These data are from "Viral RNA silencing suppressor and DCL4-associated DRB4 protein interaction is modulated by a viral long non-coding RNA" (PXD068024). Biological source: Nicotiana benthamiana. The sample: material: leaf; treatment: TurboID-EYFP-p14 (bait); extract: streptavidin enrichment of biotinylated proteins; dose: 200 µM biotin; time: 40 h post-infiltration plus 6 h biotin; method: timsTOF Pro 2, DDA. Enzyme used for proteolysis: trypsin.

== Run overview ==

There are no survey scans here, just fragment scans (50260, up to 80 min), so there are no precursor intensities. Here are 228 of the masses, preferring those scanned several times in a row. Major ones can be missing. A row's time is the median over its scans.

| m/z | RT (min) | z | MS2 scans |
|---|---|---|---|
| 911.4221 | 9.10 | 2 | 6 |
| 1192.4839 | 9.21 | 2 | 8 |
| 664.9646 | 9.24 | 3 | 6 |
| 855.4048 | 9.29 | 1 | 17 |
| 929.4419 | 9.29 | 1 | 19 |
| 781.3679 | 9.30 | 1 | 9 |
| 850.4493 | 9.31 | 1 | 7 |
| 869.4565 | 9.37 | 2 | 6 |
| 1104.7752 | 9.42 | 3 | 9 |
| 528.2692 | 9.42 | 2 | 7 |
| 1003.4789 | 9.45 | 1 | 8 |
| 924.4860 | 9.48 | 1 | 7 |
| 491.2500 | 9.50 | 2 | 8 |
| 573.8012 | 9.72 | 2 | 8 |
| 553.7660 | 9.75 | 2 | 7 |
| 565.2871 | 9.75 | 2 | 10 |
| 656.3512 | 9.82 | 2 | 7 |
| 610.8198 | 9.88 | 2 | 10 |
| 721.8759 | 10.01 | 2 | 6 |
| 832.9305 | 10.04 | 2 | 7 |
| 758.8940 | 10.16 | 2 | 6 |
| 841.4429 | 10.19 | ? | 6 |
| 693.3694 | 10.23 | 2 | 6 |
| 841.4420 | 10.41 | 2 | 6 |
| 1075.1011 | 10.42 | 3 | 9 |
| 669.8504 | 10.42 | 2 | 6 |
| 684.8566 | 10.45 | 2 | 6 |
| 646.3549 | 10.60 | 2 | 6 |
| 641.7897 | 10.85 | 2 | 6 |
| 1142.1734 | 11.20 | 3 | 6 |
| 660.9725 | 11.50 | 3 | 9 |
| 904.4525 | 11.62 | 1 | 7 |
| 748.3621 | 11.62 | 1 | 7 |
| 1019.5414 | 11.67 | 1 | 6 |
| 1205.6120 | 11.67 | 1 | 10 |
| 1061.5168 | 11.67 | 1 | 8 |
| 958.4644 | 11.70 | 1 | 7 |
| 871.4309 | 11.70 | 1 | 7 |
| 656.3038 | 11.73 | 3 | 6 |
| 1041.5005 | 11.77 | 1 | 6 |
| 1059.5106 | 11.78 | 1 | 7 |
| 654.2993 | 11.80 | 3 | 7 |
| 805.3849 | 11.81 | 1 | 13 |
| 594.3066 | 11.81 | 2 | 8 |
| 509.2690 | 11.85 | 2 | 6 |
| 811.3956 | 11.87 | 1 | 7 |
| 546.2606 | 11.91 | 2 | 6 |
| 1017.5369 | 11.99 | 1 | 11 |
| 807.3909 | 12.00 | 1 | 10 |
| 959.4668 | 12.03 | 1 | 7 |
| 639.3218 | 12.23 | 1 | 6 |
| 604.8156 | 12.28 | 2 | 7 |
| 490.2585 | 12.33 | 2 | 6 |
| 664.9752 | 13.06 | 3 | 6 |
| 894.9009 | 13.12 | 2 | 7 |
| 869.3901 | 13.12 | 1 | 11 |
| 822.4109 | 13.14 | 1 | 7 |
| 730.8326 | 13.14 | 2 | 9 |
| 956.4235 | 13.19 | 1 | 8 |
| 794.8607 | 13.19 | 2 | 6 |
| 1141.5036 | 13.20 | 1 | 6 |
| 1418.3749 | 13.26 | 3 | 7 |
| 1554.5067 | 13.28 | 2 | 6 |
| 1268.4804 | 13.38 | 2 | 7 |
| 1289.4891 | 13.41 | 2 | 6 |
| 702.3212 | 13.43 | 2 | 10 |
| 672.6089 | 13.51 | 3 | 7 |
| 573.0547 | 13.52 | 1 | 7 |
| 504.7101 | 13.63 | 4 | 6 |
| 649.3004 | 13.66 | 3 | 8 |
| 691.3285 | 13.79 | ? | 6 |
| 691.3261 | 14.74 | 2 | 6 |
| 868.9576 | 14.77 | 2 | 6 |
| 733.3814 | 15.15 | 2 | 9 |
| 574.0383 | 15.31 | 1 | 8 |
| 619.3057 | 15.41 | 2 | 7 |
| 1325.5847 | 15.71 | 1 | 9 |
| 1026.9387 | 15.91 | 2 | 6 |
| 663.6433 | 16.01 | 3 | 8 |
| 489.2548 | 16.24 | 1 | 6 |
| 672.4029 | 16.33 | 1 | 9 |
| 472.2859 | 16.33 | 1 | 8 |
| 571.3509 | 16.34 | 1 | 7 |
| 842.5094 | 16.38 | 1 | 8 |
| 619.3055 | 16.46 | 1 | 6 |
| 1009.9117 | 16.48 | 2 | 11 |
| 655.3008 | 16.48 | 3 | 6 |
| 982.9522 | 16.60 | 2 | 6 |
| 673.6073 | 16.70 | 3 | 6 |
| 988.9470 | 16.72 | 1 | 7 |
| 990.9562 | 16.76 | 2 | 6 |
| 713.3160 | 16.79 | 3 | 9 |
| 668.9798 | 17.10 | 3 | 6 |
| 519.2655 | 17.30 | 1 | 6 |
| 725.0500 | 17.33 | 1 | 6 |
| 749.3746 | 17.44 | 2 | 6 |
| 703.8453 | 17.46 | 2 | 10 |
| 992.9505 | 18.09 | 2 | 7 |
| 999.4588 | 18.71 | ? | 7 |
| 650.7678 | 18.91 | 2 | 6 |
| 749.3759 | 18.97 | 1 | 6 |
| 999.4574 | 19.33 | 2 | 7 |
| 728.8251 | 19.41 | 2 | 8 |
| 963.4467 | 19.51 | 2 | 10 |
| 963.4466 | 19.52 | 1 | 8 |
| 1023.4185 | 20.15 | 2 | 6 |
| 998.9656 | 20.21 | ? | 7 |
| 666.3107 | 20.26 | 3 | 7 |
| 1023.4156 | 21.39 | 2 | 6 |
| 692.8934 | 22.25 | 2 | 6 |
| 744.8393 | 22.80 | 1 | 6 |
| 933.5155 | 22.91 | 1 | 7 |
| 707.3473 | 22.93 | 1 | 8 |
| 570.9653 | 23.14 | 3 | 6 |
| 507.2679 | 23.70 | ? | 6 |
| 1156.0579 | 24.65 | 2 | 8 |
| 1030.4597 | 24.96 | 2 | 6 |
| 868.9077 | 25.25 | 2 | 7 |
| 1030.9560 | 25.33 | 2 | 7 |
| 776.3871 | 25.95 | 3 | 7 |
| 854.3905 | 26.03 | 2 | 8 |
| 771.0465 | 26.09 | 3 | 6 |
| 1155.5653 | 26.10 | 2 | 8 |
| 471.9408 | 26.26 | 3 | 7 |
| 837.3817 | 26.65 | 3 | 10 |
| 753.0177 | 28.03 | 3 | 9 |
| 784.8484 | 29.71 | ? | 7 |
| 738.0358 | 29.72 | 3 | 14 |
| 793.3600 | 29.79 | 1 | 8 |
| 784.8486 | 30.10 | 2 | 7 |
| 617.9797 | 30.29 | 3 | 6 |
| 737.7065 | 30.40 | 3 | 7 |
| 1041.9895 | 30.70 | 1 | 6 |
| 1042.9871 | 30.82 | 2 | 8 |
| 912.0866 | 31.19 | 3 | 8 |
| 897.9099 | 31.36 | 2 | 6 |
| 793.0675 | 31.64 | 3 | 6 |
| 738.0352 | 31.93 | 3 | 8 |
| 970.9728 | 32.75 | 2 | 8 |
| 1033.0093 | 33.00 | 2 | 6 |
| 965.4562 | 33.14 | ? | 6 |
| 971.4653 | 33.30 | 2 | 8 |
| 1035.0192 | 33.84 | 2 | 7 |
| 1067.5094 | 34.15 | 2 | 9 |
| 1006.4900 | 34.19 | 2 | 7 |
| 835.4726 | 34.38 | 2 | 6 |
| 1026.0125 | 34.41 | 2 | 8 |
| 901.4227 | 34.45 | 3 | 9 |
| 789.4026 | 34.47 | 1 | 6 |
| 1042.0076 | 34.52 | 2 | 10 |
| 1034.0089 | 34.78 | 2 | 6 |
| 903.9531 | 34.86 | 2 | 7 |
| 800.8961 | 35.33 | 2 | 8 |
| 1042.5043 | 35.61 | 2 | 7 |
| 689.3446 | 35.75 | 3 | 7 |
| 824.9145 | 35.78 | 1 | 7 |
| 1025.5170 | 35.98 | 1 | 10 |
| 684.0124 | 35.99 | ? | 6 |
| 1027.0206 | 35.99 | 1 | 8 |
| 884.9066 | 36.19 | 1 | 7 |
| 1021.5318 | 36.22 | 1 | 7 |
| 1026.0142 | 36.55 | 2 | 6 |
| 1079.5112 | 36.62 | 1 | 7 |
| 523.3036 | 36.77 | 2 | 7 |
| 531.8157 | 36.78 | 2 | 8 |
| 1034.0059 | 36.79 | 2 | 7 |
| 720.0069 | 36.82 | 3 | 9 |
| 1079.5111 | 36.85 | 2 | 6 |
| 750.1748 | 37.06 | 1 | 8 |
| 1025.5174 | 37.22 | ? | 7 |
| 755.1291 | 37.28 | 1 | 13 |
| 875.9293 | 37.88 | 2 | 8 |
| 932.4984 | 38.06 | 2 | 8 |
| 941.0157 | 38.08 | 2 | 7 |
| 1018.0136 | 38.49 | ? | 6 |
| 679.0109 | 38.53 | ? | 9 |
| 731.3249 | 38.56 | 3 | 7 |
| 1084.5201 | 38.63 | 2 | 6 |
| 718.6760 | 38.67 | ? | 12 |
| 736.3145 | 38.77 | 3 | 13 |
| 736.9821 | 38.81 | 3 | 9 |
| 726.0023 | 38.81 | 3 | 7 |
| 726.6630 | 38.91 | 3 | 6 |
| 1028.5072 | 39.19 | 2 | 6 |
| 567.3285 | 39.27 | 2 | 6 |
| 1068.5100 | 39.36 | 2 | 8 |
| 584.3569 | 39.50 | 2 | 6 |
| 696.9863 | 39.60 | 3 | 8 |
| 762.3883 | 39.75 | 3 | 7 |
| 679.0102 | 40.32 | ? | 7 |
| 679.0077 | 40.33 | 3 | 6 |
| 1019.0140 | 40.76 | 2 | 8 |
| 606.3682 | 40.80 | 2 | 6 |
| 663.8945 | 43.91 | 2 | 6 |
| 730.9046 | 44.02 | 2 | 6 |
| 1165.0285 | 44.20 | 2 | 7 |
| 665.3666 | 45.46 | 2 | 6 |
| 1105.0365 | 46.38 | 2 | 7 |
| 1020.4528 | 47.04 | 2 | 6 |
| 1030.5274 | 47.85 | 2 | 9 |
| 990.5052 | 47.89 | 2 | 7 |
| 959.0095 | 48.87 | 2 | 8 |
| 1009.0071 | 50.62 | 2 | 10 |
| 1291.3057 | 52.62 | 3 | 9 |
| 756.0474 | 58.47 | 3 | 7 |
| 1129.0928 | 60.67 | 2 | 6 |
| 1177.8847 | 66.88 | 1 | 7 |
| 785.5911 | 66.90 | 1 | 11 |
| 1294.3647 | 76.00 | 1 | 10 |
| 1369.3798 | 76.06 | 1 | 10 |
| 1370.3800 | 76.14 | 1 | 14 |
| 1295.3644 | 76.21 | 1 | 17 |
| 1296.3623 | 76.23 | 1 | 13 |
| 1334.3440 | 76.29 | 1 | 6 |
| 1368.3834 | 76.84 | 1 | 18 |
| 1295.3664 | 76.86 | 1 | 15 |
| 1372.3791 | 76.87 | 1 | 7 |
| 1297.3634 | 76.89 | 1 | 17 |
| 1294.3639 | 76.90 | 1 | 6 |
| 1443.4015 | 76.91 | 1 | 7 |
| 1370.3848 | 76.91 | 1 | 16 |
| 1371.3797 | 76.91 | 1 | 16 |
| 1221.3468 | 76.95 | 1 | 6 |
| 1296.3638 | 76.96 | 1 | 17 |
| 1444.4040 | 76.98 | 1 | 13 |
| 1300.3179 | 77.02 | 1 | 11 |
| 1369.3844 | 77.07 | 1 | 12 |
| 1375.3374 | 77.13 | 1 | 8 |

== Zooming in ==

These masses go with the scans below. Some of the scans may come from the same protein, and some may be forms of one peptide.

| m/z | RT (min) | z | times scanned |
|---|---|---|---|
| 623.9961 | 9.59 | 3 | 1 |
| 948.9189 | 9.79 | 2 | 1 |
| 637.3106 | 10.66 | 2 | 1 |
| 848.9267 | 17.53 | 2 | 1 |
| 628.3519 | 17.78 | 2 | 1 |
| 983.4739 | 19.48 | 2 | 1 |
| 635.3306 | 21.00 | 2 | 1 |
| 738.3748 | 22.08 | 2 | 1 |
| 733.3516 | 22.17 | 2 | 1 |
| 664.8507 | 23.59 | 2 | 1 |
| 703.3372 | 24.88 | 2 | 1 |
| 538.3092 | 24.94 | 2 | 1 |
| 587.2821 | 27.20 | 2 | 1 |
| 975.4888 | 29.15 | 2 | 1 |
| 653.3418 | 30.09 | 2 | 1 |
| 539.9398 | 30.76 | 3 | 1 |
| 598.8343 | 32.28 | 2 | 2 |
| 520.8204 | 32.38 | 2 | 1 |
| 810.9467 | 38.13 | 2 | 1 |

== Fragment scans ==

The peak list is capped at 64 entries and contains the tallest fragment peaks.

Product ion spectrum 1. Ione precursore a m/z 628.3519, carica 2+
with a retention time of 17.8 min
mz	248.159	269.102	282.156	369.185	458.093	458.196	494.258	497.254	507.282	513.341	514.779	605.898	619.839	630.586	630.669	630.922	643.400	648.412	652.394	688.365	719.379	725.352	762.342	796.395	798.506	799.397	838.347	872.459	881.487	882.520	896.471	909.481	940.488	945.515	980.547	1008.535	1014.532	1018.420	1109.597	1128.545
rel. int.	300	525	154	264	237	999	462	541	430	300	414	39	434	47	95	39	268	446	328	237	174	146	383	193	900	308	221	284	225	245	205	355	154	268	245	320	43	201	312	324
Top candidate: RGEDPGLALVTK (very high, 99%)
Labelled peaks: b4 = 458.196; y8 = 798.506; parent-NH3++ = 619.839; b9 = 909.481; b10 = 1008.535; b11 = 1109.597; y2 = 248.159; y5-H2O = 513.341; a10 = 980.547; b8 = 796.395; b7 = 725.352

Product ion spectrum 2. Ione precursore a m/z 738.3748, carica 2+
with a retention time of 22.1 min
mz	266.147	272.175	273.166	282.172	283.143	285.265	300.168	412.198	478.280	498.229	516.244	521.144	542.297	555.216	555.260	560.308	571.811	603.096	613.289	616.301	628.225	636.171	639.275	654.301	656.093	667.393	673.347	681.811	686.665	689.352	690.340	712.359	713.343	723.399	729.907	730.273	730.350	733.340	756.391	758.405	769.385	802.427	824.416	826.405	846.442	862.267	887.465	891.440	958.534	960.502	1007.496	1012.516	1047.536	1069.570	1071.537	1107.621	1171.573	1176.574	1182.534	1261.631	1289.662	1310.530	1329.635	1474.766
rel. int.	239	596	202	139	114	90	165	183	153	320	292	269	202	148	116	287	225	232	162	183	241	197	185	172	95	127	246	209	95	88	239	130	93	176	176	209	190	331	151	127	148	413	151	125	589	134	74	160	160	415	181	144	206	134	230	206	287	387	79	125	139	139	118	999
Top candidate: WIESTGIEQVGEK (very high, 98%)
Labelled peaks: a2 = 272.175; y9 = 960.502; y7 = 802.427; y11 = 1176.574; b4-H2O = 498.229; b4 = 516.244; y5 = 560.308; y10 = 1047.536; y5-H2O = 542.297; b2 = 300.168; b7-H2O = 769.385; y12 = 1289.662; b12 = 1329.635; y6 = 689.352

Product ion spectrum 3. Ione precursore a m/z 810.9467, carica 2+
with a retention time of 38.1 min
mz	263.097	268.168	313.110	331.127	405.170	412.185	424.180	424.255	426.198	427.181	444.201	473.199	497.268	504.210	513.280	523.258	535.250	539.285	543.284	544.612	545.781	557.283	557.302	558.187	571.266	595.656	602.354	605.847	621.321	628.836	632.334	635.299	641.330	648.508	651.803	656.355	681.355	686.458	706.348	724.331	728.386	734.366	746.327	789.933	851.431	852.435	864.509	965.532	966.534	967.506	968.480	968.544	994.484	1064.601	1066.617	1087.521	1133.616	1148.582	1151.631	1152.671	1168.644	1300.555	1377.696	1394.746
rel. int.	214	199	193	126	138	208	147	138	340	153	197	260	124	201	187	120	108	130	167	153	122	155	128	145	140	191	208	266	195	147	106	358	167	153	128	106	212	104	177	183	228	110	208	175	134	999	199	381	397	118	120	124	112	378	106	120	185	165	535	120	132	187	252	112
Top candidate: LIENSVLSEYAAIAK (high, 90%)
Labelled peaks: y11 = 1151.631; y9 13C = 966.534; y9 = 965.532; y10 = 1064.601; y13-NH3 = 1377.696; y11-H2O = 1133.616; b10 = 1148.582; b5-H2O = 539.285; int. ENS = 331.127; b9-H2O = 967.506; b6 = 656.355

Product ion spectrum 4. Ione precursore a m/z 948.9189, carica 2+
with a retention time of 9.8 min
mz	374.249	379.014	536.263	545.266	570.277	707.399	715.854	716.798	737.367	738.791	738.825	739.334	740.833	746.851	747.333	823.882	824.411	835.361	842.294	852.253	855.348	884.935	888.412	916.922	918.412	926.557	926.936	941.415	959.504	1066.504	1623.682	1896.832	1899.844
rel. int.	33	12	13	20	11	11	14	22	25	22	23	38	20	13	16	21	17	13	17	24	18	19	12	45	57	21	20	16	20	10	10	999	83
Top candidate: none found

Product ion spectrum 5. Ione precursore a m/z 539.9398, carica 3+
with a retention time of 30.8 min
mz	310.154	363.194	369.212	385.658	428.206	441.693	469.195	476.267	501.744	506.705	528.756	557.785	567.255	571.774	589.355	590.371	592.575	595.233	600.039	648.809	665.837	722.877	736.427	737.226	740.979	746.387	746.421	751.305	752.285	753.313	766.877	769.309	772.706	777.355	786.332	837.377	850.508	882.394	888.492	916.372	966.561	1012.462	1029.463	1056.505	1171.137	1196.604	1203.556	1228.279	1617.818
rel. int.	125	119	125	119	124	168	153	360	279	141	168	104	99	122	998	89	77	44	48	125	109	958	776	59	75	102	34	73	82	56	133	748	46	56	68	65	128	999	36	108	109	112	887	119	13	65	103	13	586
Top candidate: SSLNHDDIFILDTK (high, 90%)
Labelled peaks: b8 = 882.394; y5 = 589.355; b9 = 1029.463; y6 = 736.427; b7 = 769.309; parent = 1617.818; y4 = 476.267; b8++ = 441.693; b10++ = 571.774; y3 = 363.194; y11++ = 665.837; b7-NH3 = 752.285; b7-H2O = 751.305

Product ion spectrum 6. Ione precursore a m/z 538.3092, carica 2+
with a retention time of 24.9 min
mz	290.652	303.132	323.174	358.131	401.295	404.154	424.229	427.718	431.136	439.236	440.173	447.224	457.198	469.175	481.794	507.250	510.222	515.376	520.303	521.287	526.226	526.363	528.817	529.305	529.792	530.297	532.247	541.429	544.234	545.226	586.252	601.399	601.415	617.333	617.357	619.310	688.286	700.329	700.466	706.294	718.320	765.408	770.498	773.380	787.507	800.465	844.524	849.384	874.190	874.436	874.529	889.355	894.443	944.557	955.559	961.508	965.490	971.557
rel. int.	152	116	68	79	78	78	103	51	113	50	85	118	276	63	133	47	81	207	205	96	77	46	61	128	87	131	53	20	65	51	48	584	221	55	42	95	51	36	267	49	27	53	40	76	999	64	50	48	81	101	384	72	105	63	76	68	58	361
Top candidate: NSSSVSLILR (very high, 99%)
Labelled peaks: y5 = 601.399; y8 = 874.529; b5-H2O = 457.198; y6 = 700.466; parent-H2O++ = 529.305; parent-NH3++ = 529.792; b4-H2O = 358.131; b6-H2O = 544.234

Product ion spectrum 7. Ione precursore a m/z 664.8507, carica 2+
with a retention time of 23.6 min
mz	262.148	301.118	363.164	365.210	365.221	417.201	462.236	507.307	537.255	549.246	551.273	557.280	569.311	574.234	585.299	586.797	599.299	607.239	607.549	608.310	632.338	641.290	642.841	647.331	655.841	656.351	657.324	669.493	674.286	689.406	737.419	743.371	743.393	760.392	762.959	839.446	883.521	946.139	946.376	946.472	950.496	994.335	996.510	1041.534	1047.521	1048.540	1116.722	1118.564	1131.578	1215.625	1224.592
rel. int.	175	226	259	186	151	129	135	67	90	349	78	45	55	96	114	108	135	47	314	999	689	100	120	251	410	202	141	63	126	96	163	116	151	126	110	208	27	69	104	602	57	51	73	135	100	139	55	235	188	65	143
Top candidate: IPATWQGIEASR (very high, 99%)
Labelled peaks: y11++ = 608.310; y6 = 632.338; y8 = 946.472; parent-H2O++ = 655.841; y10 = 1118.564; parent-NH3++ = 656.351; y2 = 262.148; b4-H2O = 365.221; y4 = 462.236; y11-H2O++ = 599.299; y7 = 760.392; y7-NH3 = 743.371; y9 = 1047.521; y10-NH3++ = 551.273; b9 = 996.510; y11 = 1215.625; b5 = 569.311

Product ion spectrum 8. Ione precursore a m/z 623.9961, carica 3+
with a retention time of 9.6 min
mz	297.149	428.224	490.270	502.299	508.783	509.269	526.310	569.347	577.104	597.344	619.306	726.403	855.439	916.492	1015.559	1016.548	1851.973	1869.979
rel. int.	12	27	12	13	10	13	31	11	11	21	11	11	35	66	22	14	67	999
Top candidate: RQLQAEEVGGGDKEVVR (high, 90%)
Labelled peaks: parent = 1869.979; y9 = 916.492; b7 = 855.439; b4 = 526.310; b7++ = 428.224; y10 = 1015.559; b5 = 597.344; y4 = 502.299; b6 = 726.403

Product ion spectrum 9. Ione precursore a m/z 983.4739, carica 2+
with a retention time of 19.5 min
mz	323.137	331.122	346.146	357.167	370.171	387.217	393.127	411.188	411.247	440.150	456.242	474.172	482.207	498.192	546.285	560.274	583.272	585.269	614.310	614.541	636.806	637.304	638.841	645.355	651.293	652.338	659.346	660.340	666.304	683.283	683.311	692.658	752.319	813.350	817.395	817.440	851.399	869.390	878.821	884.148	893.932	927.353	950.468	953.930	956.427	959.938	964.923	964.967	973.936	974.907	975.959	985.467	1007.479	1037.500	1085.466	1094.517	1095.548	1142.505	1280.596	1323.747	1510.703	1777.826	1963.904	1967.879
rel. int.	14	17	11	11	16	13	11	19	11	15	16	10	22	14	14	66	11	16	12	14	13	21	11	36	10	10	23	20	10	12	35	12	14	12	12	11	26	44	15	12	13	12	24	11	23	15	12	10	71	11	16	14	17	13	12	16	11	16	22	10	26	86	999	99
Top candidate: EGAVVSASDISASM(ox)VAEAQK (high, 90%)
Labelled peaks: y6 = 645.355; y15 = 1510.703; y9 = 950.468; b5 = 456.242; y5 = 546.285; y10 = 1037.500; b7 = 614.310
Likely co-fragmented peptide: NAHSATTWSGQYVGGAEAR, 2+, precursor 981.95. Ions: y6 = 560.274; y7 = 659.346; b7 = 683.311; b8 = 869.390; y11 = 1094.517; y12 = 1280.596; y17 = 1777.826

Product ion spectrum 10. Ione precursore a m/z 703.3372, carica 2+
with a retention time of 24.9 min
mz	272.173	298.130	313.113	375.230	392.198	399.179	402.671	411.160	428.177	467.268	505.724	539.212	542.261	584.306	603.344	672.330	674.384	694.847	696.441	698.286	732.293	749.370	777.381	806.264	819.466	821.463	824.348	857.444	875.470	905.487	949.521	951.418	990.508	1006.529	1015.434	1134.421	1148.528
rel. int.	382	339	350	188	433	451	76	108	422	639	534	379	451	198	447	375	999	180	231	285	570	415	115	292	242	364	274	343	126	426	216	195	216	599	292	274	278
Top candidate: (pyro)-QSGGSGQFADITVR (very high, 99%)
Labelled peaks: y6 = 674.384; y9 = 1006.529; b8 = 732.293; y5 = 603.344; y7 = 821.463; b4 = 313.113; y8 = 949.521; y3 = 375.230

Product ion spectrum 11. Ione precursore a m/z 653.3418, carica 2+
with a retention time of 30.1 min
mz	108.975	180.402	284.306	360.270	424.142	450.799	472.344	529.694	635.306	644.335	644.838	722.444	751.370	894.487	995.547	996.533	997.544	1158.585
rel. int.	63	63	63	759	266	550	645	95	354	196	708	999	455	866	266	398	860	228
Top candidate: FYTGDSYIVLK (very high, 99%)
Labelled peaks: y6 = 722.444; y8 = 894.487; parent-NH3++ = 644.838; y4 = 472.344; y9 = 995.547; y10 = 1158.585; parent-H2O++ = 644.335

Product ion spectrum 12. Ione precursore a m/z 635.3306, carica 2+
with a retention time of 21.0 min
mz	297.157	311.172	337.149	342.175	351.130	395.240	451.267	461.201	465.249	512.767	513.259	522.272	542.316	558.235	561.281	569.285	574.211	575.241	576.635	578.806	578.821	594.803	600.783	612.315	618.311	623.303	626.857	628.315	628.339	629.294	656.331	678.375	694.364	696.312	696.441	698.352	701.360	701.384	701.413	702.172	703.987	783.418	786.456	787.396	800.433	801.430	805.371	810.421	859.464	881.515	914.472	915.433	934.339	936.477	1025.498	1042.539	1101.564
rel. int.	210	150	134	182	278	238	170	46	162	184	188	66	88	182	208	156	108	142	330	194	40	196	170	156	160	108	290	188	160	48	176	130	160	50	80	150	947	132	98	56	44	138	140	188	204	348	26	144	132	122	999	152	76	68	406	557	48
Top candidate: NLQNVSYIYR (very high, 99%)
Labelled peaks: y7 = 914.472; y5 = 701.360; y8 = 1042.539; y8-NH3 = 1025.498; y6 = 800.433; y8-NH3++ = 513.259; y8-H2O++ = 512.767; y5-H2O++ = 342.175; b6 = 656.331; y3 = 451.267; a6 = 628.339; y6-NH3 = 783.418

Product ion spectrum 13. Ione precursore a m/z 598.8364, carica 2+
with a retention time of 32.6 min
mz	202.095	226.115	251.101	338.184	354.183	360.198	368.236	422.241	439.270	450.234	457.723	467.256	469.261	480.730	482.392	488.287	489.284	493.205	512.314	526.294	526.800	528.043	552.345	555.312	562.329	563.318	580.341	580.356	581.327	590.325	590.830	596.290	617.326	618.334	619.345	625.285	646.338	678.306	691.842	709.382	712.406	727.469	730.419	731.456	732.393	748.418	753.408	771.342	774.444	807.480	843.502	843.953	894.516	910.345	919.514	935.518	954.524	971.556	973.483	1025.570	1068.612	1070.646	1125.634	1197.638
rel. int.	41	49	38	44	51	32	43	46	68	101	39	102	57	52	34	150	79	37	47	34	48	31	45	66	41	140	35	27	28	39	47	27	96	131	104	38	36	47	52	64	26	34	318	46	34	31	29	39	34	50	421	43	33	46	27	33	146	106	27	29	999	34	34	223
Top candidate: AGPQLLEPIMK (very high, 99%)
Labelled peaks: y9 = 1068.612; y7 = 843.502; y6 = 730.419; y4 = 488.287; y8-NH3 = 954.524; y10++ = 563.318; y8 = 971.556; b5 = 467.256; b5-NH3 = 450.234; y5 = 617.326; b7 = 709.382; b4 = 354.183; b3 = 226.115; parent-NH3++ 13C = 590.830; a6 = 552.345; b6-H2O = 562.329; parent-NH3++ = 590.325; b6 = 580.341; y10 = 1125.634; y9-NH3++ = 526.294; int. PQLLE = 581.327; b9 = 919.514; y6-H2O = 712.406

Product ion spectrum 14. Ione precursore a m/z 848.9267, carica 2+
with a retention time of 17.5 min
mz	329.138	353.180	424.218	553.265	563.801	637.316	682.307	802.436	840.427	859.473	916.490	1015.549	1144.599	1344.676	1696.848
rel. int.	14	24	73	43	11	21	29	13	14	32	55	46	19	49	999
Compared with scan 8, this peptide measures about 173.13 Da lighter. Recurring here: scan 8's y9 and y10. Shifted by that mass: scan 8's b4 to 353.180 (b3 here), b5 to 424.218 (b4 here), b6 to 553.265 (b5 here), b7 to 682.307 (b6 here).
Top candidate: (pyro)-QLQAEEVGGGDKEVVR (high, 90%)
Labelled peaks: parent = 1696.848; b4 = 424.218; y9 = 916.490; y13 = 1344.676; y10 = 1015.549; b5 = 553.265; y8 = 859.473; b6 = 682.307; b3 = 353.180; y12++ = 637.316; y11 = 1144.599; parent-NH3++ = 840.427; y7 = 802.436; y11-H2O++ = 563.801

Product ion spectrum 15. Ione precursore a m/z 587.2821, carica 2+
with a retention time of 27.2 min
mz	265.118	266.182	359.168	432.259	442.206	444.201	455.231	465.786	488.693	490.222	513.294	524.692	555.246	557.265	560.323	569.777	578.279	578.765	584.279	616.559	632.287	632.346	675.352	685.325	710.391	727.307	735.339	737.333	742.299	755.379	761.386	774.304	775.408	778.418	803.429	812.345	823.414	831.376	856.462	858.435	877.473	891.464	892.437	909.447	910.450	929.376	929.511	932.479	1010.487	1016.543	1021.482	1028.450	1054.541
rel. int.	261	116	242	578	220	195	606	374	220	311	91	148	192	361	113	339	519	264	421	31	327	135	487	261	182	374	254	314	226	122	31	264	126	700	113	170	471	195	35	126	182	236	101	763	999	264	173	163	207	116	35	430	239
Top candidate: YTSFDQWVK (very high, 99%)
Labelled peaks: y7 = 909.447; y7++ = 455.231; y3 = 432.259; parent-H2O++ = 578.279; y5 = 675.352; parent-NH3++ = 578.765; b2 = 265.118; b6 = 742.299; y8 = 1010.487; y4 = 560.323; y7-NH3 = 892.437

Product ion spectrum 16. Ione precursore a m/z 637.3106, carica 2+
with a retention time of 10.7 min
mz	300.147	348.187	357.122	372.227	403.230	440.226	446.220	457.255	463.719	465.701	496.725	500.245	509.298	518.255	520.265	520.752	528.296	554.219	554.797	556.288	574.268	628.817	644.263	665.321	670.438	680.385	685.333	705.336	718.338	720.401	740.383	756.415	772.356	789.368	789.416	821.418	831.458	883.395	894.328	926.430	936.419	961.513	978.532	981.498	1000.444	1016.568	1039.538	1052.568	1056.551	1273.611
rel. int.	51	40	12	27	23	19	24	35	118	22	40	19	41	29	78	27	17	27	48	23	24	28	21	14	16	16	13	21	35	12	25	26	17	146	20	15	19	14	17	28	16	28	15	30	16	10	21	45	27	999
Top candidate: AYLHAEADVER (very high, 99%)
Labelled peaks: parent = 1273.611; y7 = 789.368; y8++ = 463.719; y9++ = 520.265; b3 = 348.187; y6 = 718.338; y4 = 518.255; y8 = 926.430; y3 = 403.230; b5 = 556.288; y4-H2O = 500.245; a5 = 528.296; y7-NH3 = 772.356; b6 = 685.333

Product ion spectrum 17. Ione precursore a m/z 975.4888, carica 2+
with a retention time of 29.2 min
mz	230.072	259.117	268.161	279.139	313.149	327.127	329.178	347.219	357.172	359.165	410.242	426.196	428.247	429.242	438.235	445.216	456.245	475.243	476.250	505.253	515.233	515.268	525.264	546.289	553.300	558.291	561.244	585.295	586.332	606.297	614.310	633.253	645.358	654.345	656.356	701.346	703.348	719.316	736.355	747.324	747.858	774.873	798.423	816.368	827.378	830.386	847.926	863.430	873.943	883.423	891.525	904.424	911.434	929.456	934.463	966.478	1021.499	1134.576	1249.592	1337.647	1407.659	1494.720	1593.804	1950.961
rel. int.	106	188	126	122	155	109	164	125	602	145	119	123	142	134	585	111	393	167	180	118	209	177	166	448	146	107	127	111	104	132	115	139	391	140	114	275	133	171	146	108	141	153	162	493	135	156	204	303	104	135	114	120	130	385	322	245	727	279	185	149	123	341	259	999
Compared with scan 9, the neutral mass is about 15.97 Da lighter. Recurring here: scan 9's b5, b7, y5 and y6. Moved by the same mass: scan 9's y15 to 1494.720.
Top candidate: EGAVVSASDISASMVAEAQK (high, 90%)
Labelled peaks: y10 = 1021.499; b4 = 357.172; b5-H2O = 438.235; b9 = 816.368; y5 = 546.289; b5 = 456.245; y6 = 645.358; b10 = 929.456; y15 = 1494.720; y9 = 934.463; y8 = 863.430; y11 = 1134.576; b8 = 701.346; y16 = 1593.804; parent-H2O++ = 966.478; y12 = 1249.592; y4 = 475.243; b6-H2O = 525.264; y3-NH3 = 329.178; a5 = 428.247; y15++ = 747.858; b10-H2O = 911.434; y14 = 1407.659; b7 = 614.310; y18-NH3++ = 873.943

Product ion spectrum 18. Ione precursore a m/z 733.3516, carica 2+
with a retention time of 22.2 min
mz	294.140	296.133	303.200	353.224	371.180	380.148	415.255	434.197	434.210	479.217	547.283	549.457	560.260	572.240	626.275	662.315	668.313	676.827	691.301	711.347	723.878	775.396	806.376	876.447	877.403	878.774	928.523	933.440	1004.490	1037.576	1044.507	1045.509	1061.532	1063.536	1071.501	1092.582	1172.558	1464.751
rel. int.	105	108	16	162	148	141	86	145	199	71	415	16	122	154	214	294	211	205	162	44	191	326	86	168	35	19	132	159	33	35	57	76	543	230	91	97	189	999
Top candidate: (ac)-AYQGQTLDISGDR (very high, 99%)
Labelled peaks: y10 = 1061.532; y5 = 547.283; y7 = 775.396; y6 = 662.315; y12-NH3++ = 668.313; y12++ = 676.827; y11-NH3 = 1172.558; y8 = 876.447; b6 = 691.301; b5-H2O = 572.240; y4 = 434.197; y10-NH3 = 1044.507; y9 = 1004.490

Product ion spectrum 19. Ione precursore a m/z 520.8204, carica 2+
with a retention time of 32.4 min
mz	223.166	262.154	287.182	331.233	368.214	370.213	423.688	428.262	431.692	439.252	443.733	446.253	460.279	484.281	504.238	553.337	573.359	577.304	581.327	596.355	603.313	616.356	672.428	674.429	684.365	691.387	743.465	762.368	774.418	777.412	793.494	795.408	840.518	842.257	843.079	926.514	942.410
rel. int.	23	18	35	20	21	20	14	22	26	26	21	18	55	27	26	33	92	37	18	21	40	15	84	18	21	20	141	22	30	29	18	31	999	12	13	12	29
Top candidate: LSPAVLEALK (very high, 99%)
Labelled peaks: y8 = 840.518; y7 = 743.465; y5 = 573.359; y6 = 672.428; y4 = 460.279; y5++ = 287.182; y3 = 331.233; int. PAVLEA = 581.327

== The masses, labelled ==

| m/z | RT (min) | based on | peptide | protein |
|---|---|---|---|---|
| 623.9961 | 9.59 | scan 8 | RQLQAEEVGGGDKEVVR | Magnesium protoporphyrin IX methyltransferase, chloroplastic (A0A1U7WG90) |
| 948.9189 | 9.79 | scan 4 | no label | - |
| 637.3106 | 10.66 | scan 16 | AYLHAEADVER | Magnesium protoporphyrin IX methyltransferase, chloroplastic (A0A1U7WG90) |
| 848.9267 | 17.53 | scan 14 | (pyro)-QLQAEEVGGGDKEVVR | Magnesium protoporphyrin IX methyltransferase, chloroplastic (A0A1U7WG90) |
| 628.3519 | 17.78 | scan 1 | RGEDPGLALVTK | transaldolase (A0A1U7XCR1) |
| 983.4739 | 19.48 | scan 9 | EGAVVSASDISASM(ox)VAEAQK | Magnesium protoporphyrin IX methyltransferase, chloroplastic (A0A1U7WG90) |
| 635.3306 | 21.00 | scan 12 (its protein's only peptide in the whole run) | NLQNVSYIYR | E2 ubiquitin-conjugating enzyme (A0A1U7X8I5) (rests on one peptide) |
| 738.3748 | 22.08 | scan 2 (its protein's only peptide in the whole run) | WIESTGIEQVGEK | Ribulose bisphosphate carboxylase/oxygenase activase, chloroplastic (A0A1S3XJ91) (rests on one peptide) |
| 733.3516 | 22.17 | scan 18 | (ac)-AYQGQTLDISGDR | T-complex protein 1 subunit alpha (A0A1U7US57) |
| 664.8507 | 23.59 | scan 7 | IPATWQGIEASR | transaldolase (A0A1U7XCR1) |
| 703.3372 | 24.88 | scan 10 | (pyro)-QSGGSGQFADITVR | Elongation factor G, chloroplastic (A0A1U7XP58) |
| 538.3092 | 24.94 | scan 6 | NSSSVSLILR | T-complex protein 1 subunit alpha (A0A1U7US57) |
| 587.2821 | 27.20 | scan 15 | YTSFDQWVK | Uncharacterized protein LOC104248136 (A0A1U7YEU9) |
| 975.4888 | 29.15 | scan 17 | EGAVVSASDISASMVAEAQK | Magnesium protoporphyrin IX methyltransferase, chloroplastic (A0A1U7WG90) |
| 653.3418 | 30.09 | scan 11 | FYTGDSYIVLK | Villin-4-like (A0A1U7XDQ7) |
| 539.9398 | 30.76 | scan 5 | SSLNHDDIFILDTK | Villin-4-like (A0A1U7XDQ7) |
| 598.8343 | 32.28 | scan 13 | AGPQLLEPIMK | Elongation factor G, chloroplastic (A0A1U7XP58) |
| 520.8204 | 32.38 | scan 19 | LSPAVLEALK | Uncharacterized protein LOC104248136 (A0A1U7YEU9) |
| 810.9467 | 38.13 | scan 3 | LIENSVLSEYAAIAK | Uncharacterized protein LOC104248136 (A0A1U7YEU9) |

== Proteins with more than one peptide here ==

- Scans 1 and 7: 2 peptides of transaldolase (LOC104236438, A0A1U7XCR1, Nicotiana sylvestris). These scans cover residues 195-206 and 263-274 of its 397 residues.
- Scans 3, 15 and 19: 3 peptides of Uncharacterized protein LOC104248136 (LOC104248136, A0A1U7YEU9, Nicotiana sylvestris). These scans cover residues 308-317, 717-725 and 777-791 of its 1555 residues.
- Scans 5 and 11: 2 peptides of Villin-4-like (LOC104237697, A0A1U7XDQ7, Nicotiana sylvestris). These scans cover residues 42-52 and 160-173 of its 973 residues.
- Scans 6 and 18: 2 peptides of T-complex protein 1 subunit alpha (LOC104209973, A0A1U7US57, Nicotiana sylvestris). These scans cover residues 2-14 and 372-381 of its 545 residues.
- Scans 8, 9, 14, 16 and 17: 4 peptides of Magnesium protoporphyrin IX methyltransferase, chloroplastic (LOC104223503, A0A1U7WG90, Nicotiana sylvestris). These scans cover residues 83-99, 170-189 and 285-295 of its 325 residues.
- Scans 10 and 13: 2 peptides of Elongation factor G, chloroplastic (LOC104240659, A0A1U7XP58, Nicotiana sylvestris). These scans cover residues 587-600 and 684-694 of its 784 residues.